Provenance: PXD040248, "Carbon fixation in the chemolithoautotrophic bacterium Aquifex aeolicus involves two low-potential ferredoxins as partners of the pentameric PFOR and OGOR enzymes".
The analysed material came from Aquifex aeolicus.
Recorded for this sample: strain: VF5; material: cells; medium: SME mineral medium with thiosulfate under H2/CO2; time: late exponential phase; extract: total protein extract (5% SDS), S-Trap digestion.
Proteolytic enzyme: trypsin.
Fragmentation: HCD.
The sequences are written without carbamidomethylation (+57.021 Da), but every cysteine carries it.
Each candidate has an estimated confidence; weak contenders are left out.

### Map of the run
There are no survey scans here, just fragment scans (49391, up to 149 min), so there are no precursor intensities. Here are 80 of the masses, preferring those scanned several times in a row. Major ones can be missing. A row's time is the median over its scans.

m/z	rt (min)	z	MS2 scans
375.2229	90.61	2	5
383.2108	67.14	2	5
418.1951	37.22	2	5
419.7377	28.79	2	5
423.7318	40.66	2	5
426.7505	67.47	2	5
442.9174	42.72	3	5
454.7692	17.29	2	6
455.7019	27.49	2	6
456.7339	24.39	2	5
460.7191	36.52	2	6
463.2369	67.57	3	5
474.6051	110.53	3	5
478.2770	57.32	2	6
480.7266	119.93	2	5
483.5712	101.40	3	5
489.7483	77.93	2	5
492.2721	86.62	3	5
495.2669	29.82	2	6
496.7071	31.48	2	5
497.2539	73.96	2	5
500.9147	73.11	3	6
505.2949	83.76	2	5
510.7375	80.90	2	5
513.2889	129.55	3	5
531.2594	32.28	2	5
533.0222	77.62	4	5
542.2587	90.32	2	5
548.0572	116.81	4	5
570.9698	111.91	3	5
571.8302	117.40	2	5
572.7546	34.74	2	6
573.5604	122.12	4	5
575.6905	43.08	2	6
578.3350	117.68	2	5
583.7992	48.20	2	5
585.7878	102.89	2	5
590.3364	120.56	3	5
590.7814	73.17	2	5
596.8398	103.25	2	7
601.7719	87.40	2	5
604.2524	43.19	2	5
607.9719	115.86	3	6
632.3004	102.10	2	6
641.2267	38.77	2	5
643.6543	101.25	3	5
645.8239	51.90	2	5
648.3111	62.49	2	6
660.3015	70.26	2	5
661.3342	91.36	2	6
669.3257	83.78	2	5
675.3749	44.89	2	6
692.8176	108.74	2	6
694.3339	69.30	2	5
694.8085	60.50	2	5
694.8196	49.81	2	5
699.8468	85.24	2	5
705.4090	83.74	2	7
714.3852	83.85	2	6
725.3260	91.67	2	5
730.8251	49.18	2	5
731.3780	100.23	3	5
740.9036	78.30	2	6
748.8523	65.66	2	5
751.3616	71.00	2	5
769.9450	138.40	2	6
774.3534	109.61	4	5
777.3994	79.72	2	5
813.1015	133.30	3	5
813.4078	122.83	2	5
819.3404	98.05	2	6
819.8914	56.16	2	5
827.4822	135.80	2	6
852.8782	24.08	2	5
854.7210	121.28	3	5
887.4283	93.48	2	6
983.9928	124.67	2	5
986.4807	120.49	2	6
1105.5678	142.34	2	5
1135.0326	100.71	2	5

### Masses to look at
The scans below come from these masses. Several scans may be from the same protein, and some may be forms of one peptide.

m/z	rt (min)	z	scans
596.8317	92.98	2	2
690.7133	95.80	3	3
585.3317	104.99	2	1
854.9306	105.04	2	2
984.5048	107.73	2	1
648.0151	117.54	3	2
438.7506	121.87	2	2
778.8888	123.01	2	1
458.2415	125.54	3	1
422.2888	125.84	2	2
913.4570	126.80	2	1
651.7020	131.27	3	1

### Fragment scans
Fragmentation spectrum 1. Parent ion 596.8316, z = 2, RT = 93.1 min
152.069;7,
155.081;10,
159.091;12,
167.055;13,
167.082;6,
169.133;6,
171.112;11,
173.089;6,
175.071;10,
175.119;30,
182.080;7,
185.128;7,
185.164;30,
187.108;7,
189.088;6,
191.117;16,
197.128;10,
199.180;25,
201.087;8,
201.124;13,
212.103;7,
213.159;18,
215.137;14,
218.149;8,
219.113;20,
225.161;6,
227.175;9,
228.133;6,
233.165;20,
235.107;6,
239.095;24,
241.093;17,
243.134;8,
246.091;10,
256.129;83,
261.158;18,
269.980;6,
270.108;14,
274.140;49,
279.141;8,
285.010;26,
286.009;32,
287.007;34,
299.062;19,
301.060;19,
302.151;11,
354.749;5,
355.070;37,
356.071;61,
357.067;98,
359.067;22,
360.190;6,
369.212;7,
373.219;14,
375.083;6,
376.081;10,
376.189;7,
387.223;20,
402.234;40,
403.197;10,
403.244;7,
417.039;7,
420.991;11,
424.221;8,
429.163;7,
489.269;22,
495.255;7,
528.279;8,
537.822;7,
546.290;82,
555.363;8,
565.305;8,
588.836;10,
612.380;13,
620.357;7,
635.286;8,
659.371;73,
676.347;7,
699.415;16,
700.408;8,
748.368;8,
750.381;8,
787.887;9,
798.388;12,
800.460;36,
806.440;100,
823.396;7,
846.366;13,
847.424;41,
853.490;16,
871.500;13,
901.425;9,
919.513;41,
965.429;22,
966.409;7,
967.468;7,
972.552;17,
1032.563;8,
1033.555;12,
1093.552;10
Assignments: {"b2": 175.071, "y2-NH3": 201.124, "y2": 218.149, "b3-H2O": 256.129, "b3": 274.140, "b4-H2O": 369.212, "b4": 387.223, "y4": 402.234, "y5": 489.269, "y6-H2O": 528.279, "y6": 546.290, "y7": 659.371, "y8": 806.440}
What it could be:
- SSVLFIGSPSAK (prob. 0.99)

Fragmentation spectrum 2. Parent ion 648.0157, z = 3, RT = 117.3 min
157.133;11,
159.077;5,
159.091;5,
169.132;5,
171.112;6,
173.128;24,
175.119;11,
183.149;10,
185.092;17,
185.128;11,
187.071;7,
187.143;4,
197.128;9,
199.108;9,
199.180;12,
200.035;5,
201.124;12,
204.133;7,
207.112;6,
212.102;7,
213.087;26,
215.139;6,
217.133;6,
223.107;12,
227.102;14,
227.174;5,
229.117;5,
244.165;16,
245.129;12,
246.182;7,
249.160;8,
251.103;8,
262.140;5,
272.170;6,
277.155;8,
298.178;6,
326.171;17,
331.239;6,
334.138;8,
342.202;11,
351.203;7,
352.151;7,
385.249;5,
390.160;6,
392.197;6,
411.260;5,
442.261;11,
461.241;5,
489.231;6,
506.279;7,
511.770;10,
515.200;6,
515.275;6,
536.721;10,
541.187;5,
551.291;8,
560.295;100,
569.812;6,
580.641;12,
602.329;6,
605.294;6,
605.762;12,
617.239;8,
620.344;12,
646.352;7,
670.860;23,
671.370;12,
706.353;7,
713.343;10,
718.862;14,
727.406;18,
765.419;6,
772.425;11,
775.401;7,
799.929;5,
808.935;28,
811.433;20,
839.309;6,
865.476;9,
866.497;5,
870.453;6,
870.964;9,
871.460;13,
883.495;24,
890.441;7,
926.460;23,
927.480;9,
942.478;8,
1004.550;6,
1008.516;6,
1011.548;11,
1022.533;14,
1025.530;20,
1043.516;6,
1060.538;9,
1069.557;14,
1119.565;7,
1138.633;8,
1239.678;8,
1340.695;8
Assignments: {"a2": 185.092, "b2": 213.087, "y2": 262.140, "a3": 298.178, "b3": 326.171, "a4": 461.241, "b4": 489.231, "y10^2": 569.812, "b5": 602.329, "y11^2": 620.344, "y12^2": 670.860, "y6": 713.343, "y13^2": 727.406, "y14-H2O^2": 799.929, "y14^2": 808.935, "y15^2": 865.476, "y8": 926.460, "y9-NH3": 1008.516, "y9": 1025.530, "y10": 1138.633, "y11": 1239.678, "y12": 1340.695}
What it could be:
- DPIYLTTIVGRPPQEDK (prob. 0.99)

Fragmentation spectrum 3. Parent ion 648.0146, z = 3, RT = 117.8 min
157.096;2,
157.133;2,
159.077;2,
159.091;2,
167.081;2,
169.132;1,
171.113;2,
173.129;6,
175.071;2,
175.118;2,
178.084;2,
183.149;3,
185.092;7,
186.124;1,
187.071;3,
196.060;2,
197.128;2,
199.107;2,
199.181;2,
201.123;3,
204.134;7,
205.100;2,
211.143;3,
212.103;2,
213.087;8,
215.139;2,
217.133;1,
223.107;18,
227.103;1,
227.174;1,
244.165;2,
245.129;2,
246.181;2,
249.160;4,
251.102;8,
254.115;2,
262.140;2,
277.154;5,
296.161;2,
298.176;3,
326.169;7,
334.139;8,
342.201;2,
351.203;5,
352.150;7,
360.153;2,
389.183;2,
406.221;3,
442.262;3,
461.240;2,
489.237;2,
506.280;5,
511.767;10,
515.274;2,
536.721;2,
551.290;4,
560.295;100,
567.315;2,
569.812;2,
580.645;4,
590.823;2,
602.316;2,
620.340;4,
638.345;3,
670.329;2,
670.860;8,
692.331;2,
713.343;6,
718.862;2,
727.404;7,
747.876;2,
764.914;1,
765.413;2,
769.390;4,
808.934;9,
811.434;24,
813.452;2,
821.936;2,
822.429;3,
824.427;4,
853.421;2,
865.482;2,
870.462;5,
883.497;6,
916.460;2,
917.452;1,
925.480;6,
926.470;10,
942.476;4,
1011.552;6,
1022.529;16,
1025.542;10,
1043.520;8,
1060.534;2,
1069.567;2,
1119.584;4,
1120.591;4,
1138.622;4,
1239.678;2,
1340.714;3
Same precursor as scan 2 and at about the same time. Recurring here: that scan's y10^2, y11, y11^2, y12, y12^2, y13^2, y14^2 and y15^2.
Assignments: {"a2": 185.092, "b2": 213.087, "y2": 262.140, "a3": 298.176, "b3": 326.169, "a4": 461.240, "b4": 489.237, "y10^2": 569.812, "b5": 602.316, "y11^2": 620.340, "y12^2": 670.860, "y6": 713.343, "y13^2": 727.404, "y14^2": 808.934, "y15^2": 865.482, "y8": 926.470, "y9": 1025.542, "y10-H2O": 1120.591, "y10": 1138.622, "y11": 1239.678, "y12": 1340.714}
What it could be:
- DPIYLTTIVGRPPQEDK (prob. 0.99)
Looks chimeric with: SYTMPFYSGIK [z=2] - b2 251.102, b3 352.150, y5 567.315, y7 811.434, y8 942.476, y9 1043.520

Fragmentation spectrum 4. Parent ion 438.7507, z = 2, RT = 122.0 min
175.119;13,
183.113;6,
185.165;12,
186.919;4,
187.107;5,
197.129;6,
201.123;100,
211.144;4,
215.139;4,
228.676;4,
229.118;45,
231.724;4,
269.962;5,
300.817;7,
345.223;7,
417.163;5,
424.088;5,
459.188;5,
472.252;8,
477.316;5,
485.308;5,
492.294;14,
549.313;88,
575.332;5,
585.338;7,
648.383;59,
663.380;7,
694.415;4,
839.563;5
Assignments: {"y1": 175.119, "a2": 201.123, "b2": 229.118, "y3": 345.223, "y4": 492.294, "y5": 549.313, "y6": 648.383}
What it could be:
- DLVGFLGR (prob. 0.99)

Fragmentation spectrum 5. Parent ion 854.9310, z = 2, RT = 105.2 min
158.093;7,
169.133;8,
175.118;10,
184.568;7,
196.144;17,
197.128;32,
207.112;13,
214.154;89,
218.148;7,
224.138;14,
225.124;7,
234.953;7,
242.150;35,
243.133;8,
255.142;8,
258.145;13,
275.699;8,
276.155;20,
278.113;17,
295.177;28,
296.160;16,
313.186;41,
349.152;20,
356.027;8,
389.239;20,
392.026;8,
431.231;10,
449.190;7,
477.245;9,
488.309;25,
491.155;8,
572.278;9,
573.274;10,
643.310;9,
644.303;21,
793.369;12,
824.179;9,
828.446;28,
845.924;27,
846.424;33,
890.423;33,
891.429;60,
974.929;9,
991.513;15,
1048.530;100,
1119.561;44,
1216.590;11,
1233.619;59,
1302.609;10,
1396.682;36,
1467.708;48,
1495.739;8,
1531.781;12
Assignments: nothing assigned
What it could be: unidentified

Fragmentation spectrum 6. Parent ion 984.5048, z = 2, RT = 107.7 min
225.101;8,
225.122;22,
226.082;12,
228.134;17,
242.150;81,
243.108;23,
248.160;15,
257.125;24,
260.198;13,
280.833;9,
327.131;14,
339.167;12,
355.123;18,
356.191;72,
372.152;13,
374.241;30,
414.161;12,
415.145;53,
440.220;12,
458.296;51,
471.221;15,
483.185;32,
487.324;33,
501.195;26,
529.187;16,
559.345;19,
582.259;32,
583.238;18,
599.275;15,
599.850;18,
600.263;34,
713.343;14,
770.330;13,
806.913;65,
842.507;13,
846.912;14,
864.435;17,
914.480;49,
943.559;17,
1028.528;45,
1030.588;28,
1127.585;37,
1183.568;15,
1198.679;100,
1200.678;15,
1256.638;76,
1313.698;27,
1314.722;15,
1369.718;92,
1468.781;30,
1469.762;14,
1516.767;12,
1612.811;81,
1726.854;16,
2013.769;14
Assignments: {"b2-NH3": 225.122, "internal-LN": 228.134, "b2": 242.150, "internal-QN": 243.108, "y2": 260.198, "b3-NH3": 339.167, "b3": 356.191, "y3": 374.241, "internal-NPSD": 414.161, "internal-PSDD": 415.145, "internal-PASTN": 471.221, "y4": 487.324, "internal-PSDDPA": 583.238, "internal-PASTNQ": 599.275, "y11^2": 599.850, "b7": 770.330, "y15^2": 806.913, "y7": 842.507, "y8": 943.559, "y9": 1030.588, "y11": 1198.679, "y12": 1313.698, "y15": 1612.811, "y16": 1726.854}
What it could be:
- IQNPSDDPASTNQILNLK (prob. 0.99)

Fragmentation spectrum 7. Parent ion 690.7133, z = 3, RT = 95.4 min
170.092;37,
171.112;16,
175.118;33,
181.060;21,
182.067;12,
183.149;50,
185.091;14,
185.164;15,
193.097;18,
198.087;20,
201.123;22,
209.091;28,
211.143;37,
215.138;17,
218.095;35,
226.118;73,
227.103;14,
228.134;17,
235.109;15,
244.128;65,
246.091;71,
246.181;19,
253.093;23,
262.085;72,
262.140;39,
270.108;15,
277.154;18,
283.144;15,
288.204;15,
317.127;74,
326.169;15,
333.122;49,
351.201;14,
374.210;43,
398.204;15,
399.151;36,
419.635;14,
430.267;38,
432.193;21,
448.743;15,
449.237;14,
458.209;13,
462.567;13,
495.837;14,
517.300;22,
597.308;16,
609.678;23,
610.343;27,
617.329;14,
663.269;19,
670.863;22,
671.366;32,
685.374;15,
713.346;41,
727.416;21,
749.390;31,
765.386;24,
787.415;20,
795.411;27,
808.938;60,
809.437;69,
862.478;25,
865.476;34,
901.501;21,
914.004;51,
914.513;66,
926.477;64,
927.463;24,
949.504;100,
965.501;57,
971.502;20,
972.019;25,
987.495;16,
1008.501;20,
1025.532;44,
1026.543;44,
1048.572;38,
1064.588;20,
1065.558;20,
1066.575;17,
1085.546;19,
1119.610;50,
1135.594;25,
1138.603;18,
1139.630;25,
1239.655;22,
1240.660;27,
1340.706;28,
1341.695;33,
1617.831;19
Compared with scan 2, this peptide measures about 128.09 Da heavier. Recurring here: that scan's y8, y9, y11, y12, y12^2, y13^2, y14^2 and y15^2. Shifted by that mass: scan 2's b4 to 617.329 (b5 here).
Assignments: {"b2-H2O": 226.118, "b2-NH3": 227.103, "b2": 244.128, "y2": 262.140, "internal-DPI": 326.169, "internal-PIY": 374.210, "b5": 617.329, "y12^2": 670.863, "y12^2 isotope": 671.366, "y6": 713.346, "y13^2": 727.416, "y14^2": 808.938, "y14^2 isotope": 809.437, "y15^2": 865.476, "y16^2": 914.004, "b8-H2O": 914.513, "y8": 926.477, "y17^2": 971.502, "y9-NH3": 1008.501, "y9": 1025.532, "y9 isotope": 1026.543, "y10": 1138.603, "y11": 1239.655, "y11 isotope": 1240.660, "y12": 1340.706}
What it could be:
- KDPIYLTTIVGRPPQEDK (prob. 0.99)
Looks chimeric with: NM[Oxidation]AVSLTMSPSVK [z=2] - y2 246.181, b2 262.085, b3 333.122, y4 430.267, b4 432.193, y5 517.300, y7 749.390, y9 949.504, y10 1048.572, y11 1119.610

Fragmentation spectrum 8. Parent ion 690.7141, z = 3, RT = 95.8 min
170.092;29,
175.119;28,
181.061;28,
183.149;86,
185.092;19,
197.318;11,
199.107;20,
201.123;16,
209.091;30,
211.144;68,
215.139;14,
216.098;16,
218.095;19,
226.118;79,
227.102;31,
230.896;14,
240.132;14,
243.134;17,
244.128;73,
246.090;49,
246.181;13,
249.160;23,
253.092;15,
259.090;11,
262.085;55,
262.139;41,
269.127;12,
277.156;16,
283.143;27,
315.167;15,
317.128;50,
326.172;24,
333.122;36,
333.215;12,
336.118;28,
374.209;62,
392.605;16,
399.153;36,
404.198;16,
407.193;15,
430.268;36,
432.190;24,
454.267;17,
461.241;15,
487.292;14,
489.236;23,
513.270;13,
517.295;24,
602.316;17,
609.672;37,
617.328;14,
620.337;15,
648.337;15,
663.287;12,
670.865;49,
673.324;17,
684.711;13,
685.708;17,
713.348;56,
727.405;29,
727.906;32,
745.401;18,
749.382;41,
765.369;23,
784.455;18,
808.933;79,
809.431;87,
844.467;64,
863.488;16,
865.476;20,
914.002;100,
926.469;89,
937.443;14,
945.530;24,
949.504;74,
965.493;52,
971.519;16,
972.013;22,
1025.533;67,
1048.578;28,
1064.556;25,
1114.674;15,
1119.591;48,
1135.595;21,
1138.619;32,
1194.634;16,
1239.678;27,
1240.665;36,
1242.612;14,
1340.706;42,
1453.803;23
Same precursor as scan 7 and at about the same time. Recurring here: that scan's y11, y12, y12^2, y13^2, y14^2, y15^2, y16^2 and y17^2.
Assignments: {"b2-H2O": 226.118, "b2-NH3": 227.102, "b2": 244.128, "y2": 262.139, "internal-DPI": 326.172, "internal-PIY": 374.209, "b4": 454.267, "internal-PIYL": 487.292, "internal-DPIY": 489.236, "y9^2": 513.270, "y16^3": 609.672, "b5": 617.328, "y11^2": 620.337, "y12^2": 670.865, "precursor-H2O^3": 684.711, "y6": 713.348, "y13^2": 727.405, "y13^2 isotope": 727.906, "y14^2": 808.933, "y14^2 isotope": 809.431, "y15^2": 865.476, "y16^2": 914.002, "y8": 926.469, "y17^2": 971.519, "y17^2 isotope": 972.013, "y9": 1025.533, "y10": 1138.619, "y11": 1239.678, "y12": 1340.706, "y13": 1453.803}
What it could be:
- KDPIYLTTIVGRPPQEDK (prob. 0.99)

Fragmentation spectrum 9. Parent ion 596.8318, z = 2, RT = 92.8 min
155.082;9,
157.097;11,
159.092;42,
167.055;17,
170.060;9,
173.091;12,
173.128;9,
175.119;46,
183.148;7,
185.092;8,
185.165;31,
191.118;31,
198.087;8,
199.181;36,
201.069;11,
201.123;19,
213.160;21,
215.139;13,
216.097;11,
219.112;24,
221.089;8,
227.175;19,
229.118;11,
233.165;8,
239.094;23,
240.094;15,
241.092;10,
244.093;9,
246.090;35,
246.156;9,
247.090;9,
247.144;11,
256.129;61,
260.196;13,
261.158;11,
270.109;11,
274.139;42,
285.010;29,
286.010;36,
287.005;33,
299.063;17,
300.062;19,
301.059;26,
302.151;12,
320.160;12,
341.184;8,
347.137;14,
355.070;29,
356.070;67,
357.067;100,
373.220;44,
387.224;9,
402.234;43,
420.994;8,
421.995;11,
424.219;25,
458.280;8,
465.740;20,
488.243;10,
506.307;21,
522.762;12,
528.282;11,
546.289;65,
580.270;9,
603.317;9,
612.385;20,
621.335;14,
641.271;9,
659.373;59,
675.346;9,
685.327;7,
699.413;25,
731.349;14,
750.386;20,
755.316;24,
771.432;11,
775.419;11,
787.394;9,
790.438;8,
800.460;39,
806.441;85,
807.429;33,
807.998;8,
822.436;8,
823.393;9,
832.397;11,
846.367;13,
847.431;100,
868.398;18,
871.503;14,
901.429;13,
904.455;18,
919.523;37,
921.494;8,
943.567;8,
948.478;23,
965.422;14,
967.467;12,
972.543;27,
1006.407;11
The same precursor as scan 1 and at about the same time. Recurring here: that scan's b3, b4, y4, y6, y7 and y8.
Assignments: {"y2-NH3": 201.123, "b3-H2O": 256.129, "b3": 274.139, "b4": 387.224, "y4": 402.234, "y6-H2O": 528.282, "y6": 546.289, "y7": 659.373, "y8": 806.441, "y9": 919.523}
What it could be:
- SSVLFIGSPSAK (prob. 0.90)

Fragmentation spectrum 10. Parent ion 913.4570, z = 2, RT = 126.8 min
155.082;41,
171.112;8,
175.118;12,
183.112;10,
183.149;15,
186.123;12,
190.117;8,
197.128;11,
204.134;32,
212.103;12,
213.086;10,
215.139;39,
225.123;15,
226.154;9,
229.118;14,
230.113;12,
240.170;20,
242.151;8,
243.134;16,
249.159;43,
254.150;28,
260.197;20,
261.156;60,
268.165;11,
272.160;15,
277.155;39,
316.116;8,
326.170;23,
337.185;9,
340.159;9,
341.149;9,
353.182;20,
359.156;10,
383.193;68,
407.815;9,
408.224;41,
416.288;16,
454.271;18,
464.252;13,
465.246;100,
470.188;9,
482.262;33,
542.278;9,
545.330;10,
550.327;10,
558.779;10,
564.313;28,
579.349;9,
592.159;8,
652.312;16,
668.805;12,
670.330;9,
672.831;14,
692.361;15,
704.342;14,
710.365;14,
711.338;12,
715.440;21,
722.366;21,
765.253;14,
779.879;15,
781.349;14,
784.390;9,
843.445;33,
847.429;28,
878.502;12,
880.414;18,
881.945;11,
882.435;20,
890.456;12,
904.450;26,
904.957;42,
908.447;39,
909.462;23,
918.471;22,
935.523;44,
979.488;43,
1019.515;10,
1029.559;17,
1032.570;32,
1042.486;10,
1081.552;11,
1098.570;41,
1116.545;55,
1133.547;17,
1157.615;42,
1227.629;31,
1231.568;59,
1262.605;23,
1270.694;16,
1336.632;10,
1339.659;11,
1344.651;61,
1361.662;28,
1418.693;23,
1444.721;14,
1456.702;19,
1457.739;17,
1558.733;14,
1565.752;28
Assignments: {"b2": 155.082, "y2-H2O": 186.123, "y2": 204.134, "internal-ID": 229.118, "a3": 240.170, "y3": 261.156, "b3": 268.165, "internal-PID": 326.170, "b4": 383.193, "y4": 408.224, "b5-H2O": 464.252, "y5": 465.246, "b5": 482.262, "y11^2": 558.779, "y6": 564.313, "y13^2": 672.831, "b7-H2O": 692.361, "b7": 710.365, "y14^2": 722.366, "y15^2": 779.879, "b8": 847.429, "precursor-H2O^2": 904.450, "precursor-H2O^2 isotope": 904.957, "y9": 908.447, "b9": 918.471, "y10": 979.488, "b10": 1019.515, "y11": 1116.545, "b11": 1133.547, "y12": 1231.568, "b12": 1262.605, "y13": 1344.651, "b13": 1361.662, "b14": 1418.693, "y15": 1558.733, "b15": 1565.752}
What it could be:
- GPIDVLDHATNEVGFGGK (prob. 0.99)
Looks chimeric with: EIQTQEYGYGLEGVLK [z=2] - b2 243.134, y2 260.197, y4 416.288, y5 545.330, y8 878.502, y9 935.523, y11 1227.629

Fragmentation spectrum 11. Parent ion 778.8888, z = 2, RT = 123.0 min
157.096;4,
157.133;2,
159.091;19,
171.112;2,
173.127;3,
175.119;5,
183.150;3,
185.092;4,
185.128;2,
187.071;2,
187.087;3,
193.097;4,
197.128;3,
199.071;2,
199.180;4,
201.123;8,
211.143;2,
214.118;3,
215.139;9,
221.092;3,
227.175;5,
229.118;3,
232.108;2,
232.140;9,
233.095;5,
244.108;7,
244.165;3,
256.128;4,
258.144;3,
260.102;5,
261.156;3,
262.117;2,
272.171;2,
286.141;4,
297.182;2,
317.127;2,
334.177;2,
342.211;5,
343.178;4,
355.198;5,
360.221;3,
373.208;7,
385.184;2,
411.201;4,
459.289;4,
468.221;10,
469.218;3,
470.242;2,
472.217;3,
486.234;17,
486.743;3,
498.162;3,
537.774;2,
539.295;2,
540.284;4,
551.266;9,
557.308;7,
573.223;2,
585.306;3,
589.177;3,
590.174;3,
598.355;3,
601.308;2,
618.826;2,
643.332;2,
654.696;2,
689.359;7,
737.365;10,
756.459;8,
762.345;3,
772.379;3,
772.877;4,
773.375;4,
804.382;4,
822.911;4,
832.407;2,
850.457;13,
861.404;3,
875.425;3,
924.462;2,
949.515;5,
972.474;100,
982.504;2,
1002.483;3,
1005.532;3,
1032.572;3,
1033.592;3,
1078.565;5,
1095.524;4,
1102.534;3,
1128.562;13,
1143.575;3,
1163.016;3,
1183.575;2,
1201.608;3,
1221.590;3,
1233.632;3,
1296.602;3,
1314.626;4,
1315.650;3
Assignments: {"internal-GV": 157.096, "Imm-W": 159.091, "y1": 175.119, "internal-AD": 187.071, "internal-VP": 197.128, "a2": 215.139, "y2": 232.140, "internal-WG": 244.108, "internal-WGV": 343.178, "b3-H2O": 411.201, "b4-H2O": 468.221, "b4": 486.234, "y9^2": 486.743, "a5": 557.308, "b5": 585.306, "y6": 689.359, "y7": 804.382, "y8": 875.425, "y9": 972.474, "y11": 1128.562, "y12": 1314.626}
What it could be:
- ELWGVPADTLQDGR (prob. 0.99)

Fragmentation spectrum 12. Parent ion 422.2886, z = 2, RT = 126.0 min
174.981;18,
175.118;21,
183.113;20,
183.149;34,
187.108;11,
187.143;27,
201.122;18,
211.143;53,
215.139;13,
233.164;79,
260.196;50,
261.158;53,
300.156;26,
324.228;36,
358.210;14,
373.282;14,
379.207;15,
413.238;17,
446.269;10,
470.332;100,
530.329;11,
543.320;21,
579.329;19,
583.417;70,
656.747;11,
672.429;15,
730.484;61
Assignments: {"internal-LP-CO": 183.149, "internal-LP": 211.143, "a2": 233.164, "y2": 260.196, "b2": 261.158, "internal-LPL": 324.228, "internal-FLP": 358.210, "y3": 373.282, "y4": 470.332, "y5": 583.417, "y6": 730.484}
What it could be:
- IFLPLIK (prob. 0.99)

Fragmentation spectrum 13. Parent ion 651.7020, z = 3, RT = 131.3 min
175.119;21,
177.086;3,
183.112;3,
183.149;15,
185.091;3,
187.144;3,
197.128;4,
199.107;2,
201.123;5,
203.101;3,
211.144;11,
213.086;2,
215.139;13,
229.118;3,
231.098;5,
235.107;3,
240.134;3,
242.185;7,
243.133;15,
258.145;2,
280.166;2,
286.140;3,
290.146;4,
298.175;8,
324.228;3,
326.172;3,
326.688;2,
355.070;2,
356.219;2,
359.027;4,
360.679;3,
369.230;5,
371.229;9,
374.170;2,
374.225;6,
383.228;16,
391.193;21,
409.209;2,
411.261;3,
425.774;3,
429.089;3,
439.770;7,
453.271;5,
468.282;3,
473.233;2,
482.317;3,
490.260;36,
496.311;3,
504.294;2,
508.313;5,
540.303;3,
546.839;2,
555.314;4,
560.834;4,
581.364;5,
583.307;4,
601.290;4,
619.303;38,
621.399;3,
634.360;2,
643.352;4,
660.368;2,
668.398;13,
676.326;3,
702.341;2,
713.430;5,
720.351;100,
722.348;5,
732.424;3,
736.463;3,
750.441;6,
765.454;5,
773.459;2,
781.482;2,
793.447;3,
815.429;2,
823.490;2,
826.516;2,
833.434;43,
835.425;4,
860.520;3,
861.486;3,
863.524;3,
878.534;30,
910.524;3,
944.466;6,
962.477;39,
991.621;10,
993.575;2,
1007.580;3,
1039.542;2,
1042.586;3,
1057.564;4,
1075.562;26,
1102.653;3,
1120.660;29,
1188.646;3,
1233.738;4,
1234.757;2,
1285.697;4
Assignments: {"y1": 175.119, "internal-LS-H2O": 183.112, "internal-PL-CO": 183.149, "internal-SP": 185.091, "internal-IT-CO": 187.144, "internal-IT-H2O": 197.128, "internal-LS": 201.123, "internal-TE-CO": 203.101, "internal-PL": 211.144, "internal-TE-H2O": 213.086, "internal-IT": 215.139, "internal-EV": 229.118, "internal-TE": 231.098, "internal-KE-H2O": 240.134, "b2": 242.185, "internal-LE": 243.133, "internal-KE": 258.145, "internal-PLS-H2O": 280.166, "y2": 290.146, "internal-PLS": 298.175, "internal-PIL": 324.228, "internal-ILE": 356.219, "y6^2": 360.679, "b3": 371.229, "y3-NH3": 374.170, "b7-H2O^2": 374.225, "b7^2": 383.228, "y3": 391.193, "internal-LSPI": 411.261, "b8^2": 439.770, "internal-PILE": 453.271, "b4": 468.282, "y4-NH3": 473.233, "y4": 490.260, "b9^2": 496.311, "internal-PLSPI": 508.313, "b10^2": 560.834, "b5": 581.364, "y5-H2O": 601.290, "y5": 619.303, "internal-PLSPIL": 621.399, "y11^2": 643.352, "b6": 668.398, "y6-H2O": 702.341, "y6": 720.351, "b13^2": 732.424, "b7": 765.454, "y7-H2O": 815.429, "y7": 833.434, "b8-H2O": 860.520, "b8": 878.534, "y8-H2O": 944.466, "y8": 962.477, "b9": 991.621, "y9": 1075.562, "b10-H2O": 1102.653, "b10": 1120.660, "y10": 1188.646, "b11": 1233.738, "y11": 1285.697}
What it could be:
- IKEPLSPILEITEVTDR (prob. 0.99)

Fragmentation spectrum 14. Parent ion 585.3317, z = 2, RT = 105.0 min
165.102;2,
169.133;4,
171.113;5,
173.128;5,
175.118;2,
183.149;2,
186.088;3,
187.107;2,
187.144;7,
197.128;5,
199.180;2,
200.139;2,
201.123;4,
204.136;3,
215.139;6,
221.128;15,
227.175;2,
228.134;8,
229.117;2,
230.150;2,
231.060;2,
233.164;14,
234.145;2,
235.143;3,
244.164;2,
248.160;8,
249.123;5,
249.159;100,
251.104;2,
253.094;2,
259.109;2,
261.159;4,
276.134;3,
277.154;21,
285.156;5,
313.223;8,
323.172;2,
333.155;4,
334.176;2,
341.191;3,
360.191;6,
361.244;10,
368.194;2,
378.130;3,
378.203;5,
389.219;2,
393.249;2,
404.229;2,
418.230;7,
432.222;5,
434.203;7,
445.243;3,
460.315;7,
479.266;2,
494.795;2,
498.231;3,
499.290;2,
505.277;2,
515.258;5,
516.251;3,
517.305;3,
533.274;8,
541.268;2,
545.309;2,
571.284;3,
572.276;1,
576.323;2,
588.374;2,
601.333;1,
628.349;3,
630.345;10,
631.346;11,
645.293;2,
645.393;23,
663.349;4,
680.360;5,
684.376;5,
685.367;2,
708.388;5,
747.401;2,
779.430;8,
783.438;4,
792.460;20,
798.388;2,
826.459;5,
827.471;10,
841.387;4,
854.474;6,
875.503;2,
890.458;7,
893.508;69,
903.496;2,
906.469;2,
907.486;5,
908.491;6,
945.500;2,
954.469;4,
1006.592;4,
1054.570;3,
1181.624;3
Assignments: {"internal-GQ": 186.088, "internal-IT-CO": 187.144, "internal-IT-H2O": 197.128, "internal-QV-CO": 200.139, "internal-IT": 215.139, "internal-TF-CO": 221.128, "internal-QV": 228.134, "y2-H2O": 230.150, "y2": 248.160, "internal-TF": 249.123, "a2": 249.159, "b2": 277.154, "internal-GQV": 285.156, "internal-FGQ": 333.155, "b3-H2O": 360.191, "y3": 361.244, "b3": 378.203, "internal-FGQV": 432.222, "internal-TFGQ": 434.203, "y4": 460.315, "y9-H2O^2": 494.795, "precursor-H2O^2": 576.323, "y5": 588.374, "y6": 645.393, "y7": 792.460, "y8-H2O": 875.503, "y8": 893.508, "y9": 1006.592}
What it could be:
- YITFGQVITK (prob. 0.99)

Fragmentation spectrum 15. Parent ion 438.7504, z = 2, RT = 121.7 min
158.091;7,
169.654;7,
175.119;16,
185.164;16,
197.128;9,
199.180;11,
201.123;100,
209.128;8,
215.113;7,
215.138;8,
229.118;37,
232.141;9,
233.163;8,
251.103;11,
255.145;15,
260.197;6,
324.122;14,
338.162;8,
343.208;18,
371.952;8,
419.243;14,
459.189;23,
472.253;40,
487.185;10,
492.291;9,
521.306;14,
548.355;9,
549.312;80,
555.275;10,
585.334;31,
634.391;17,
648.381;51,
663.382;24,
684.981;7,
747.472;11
The same precursor as scan 4 and at about the same time. Shared peaks include that scan's b2, y1, y4, y5 and y6.
Assignments: {"y1-NH3": 158.091, "y1": 175.119, "a2": 201.123, "y2-NH3": 215.113, "b2": 229.118, "y2": 232.141, "y4": 492.291, "y5": 549.312, "y6": 648.381}
What it could be:
- DLVGFLGR (prob. 0.99)

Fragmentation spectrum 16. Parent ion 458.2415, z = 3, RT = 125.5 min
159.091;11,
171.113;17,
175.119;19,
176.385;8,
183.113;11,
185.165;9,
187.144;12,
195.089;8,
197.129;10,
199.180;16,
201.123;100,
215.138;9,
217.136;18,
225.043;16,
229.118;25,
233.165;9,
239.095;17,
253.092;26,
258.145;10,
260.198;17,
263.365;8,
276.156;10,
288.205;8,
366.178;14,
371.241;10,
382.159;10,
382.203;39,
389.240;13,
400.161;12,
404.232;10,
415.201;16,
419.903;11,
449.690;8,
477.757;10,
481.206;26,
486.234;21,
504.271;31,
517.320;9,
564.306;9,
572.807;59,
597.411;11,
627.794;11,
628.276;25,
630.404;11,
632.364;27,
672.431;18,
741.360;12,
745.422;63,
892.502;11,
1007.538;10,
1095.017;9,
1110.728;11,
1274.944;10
Assignments: {"a2": 201.123, "b2": 229.118, "y2-H2O": 258.145, "y2": 276.156, "b3": 366.178, "y9^3": 382.203, "y3": 389.240, "internal-HDF": 400.161, "y10^3": 419.903, "b4": 481.206, "y4": 504.271, "y9^2": 572.807, "b5": 628.276, "y5": 632.364, "b6": 741.360, "y8": 1007.538}
What it could be:
- DLHDFIKDLEK (prob. 0.99)

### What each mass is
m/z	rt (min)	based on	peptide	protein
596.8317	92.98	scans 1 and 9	SSVLFIGSPSAK	queH
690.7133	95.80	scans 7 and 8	KDPIYLTTIVGRPPQEDK	aq_1612
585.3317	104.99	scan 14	YITFGQVITK	aq_1612
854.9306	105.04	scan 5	unknown	-
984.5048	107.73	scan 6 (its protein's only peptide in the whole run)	IQNPSDDPASTNQILNLK	flgL (rests on one peptide)
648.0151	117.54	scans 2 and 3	DPIYLTTIVGRPPQEDK	aq_1612
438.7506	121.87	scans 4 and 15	DLVGFLGR	queH
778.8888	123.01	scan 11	ELWGVPADTLQDGR	queH
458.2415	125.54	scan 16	DLHDFIKDLEK	aq_1612
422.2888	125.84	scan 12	IFLPLIK	aq_1612
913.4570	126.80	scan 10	GPIDVLDHATNEVGFGGK	aq_1612
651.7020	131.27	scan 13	IKEPLSPILEITEVTDR	aq_1612

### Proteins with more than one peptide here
- Scans 1, 4, 9, 11 and 15: 3 peptides of Epoxyqueuosine reductase QueH (queH, O66919). These scans cover residues 191-198 and 333-358 of its 413 residues.
- Scans 2, 3, 7, 8, 10, 12, 13, 14 and 16: 7 peptides of Uncharacterized protein aq_1612 (aq_1612, O67542). These scans cover residues 7-17, 24-40, 155-164, 309-326, 335-341 and 427-444 of its 486 residues.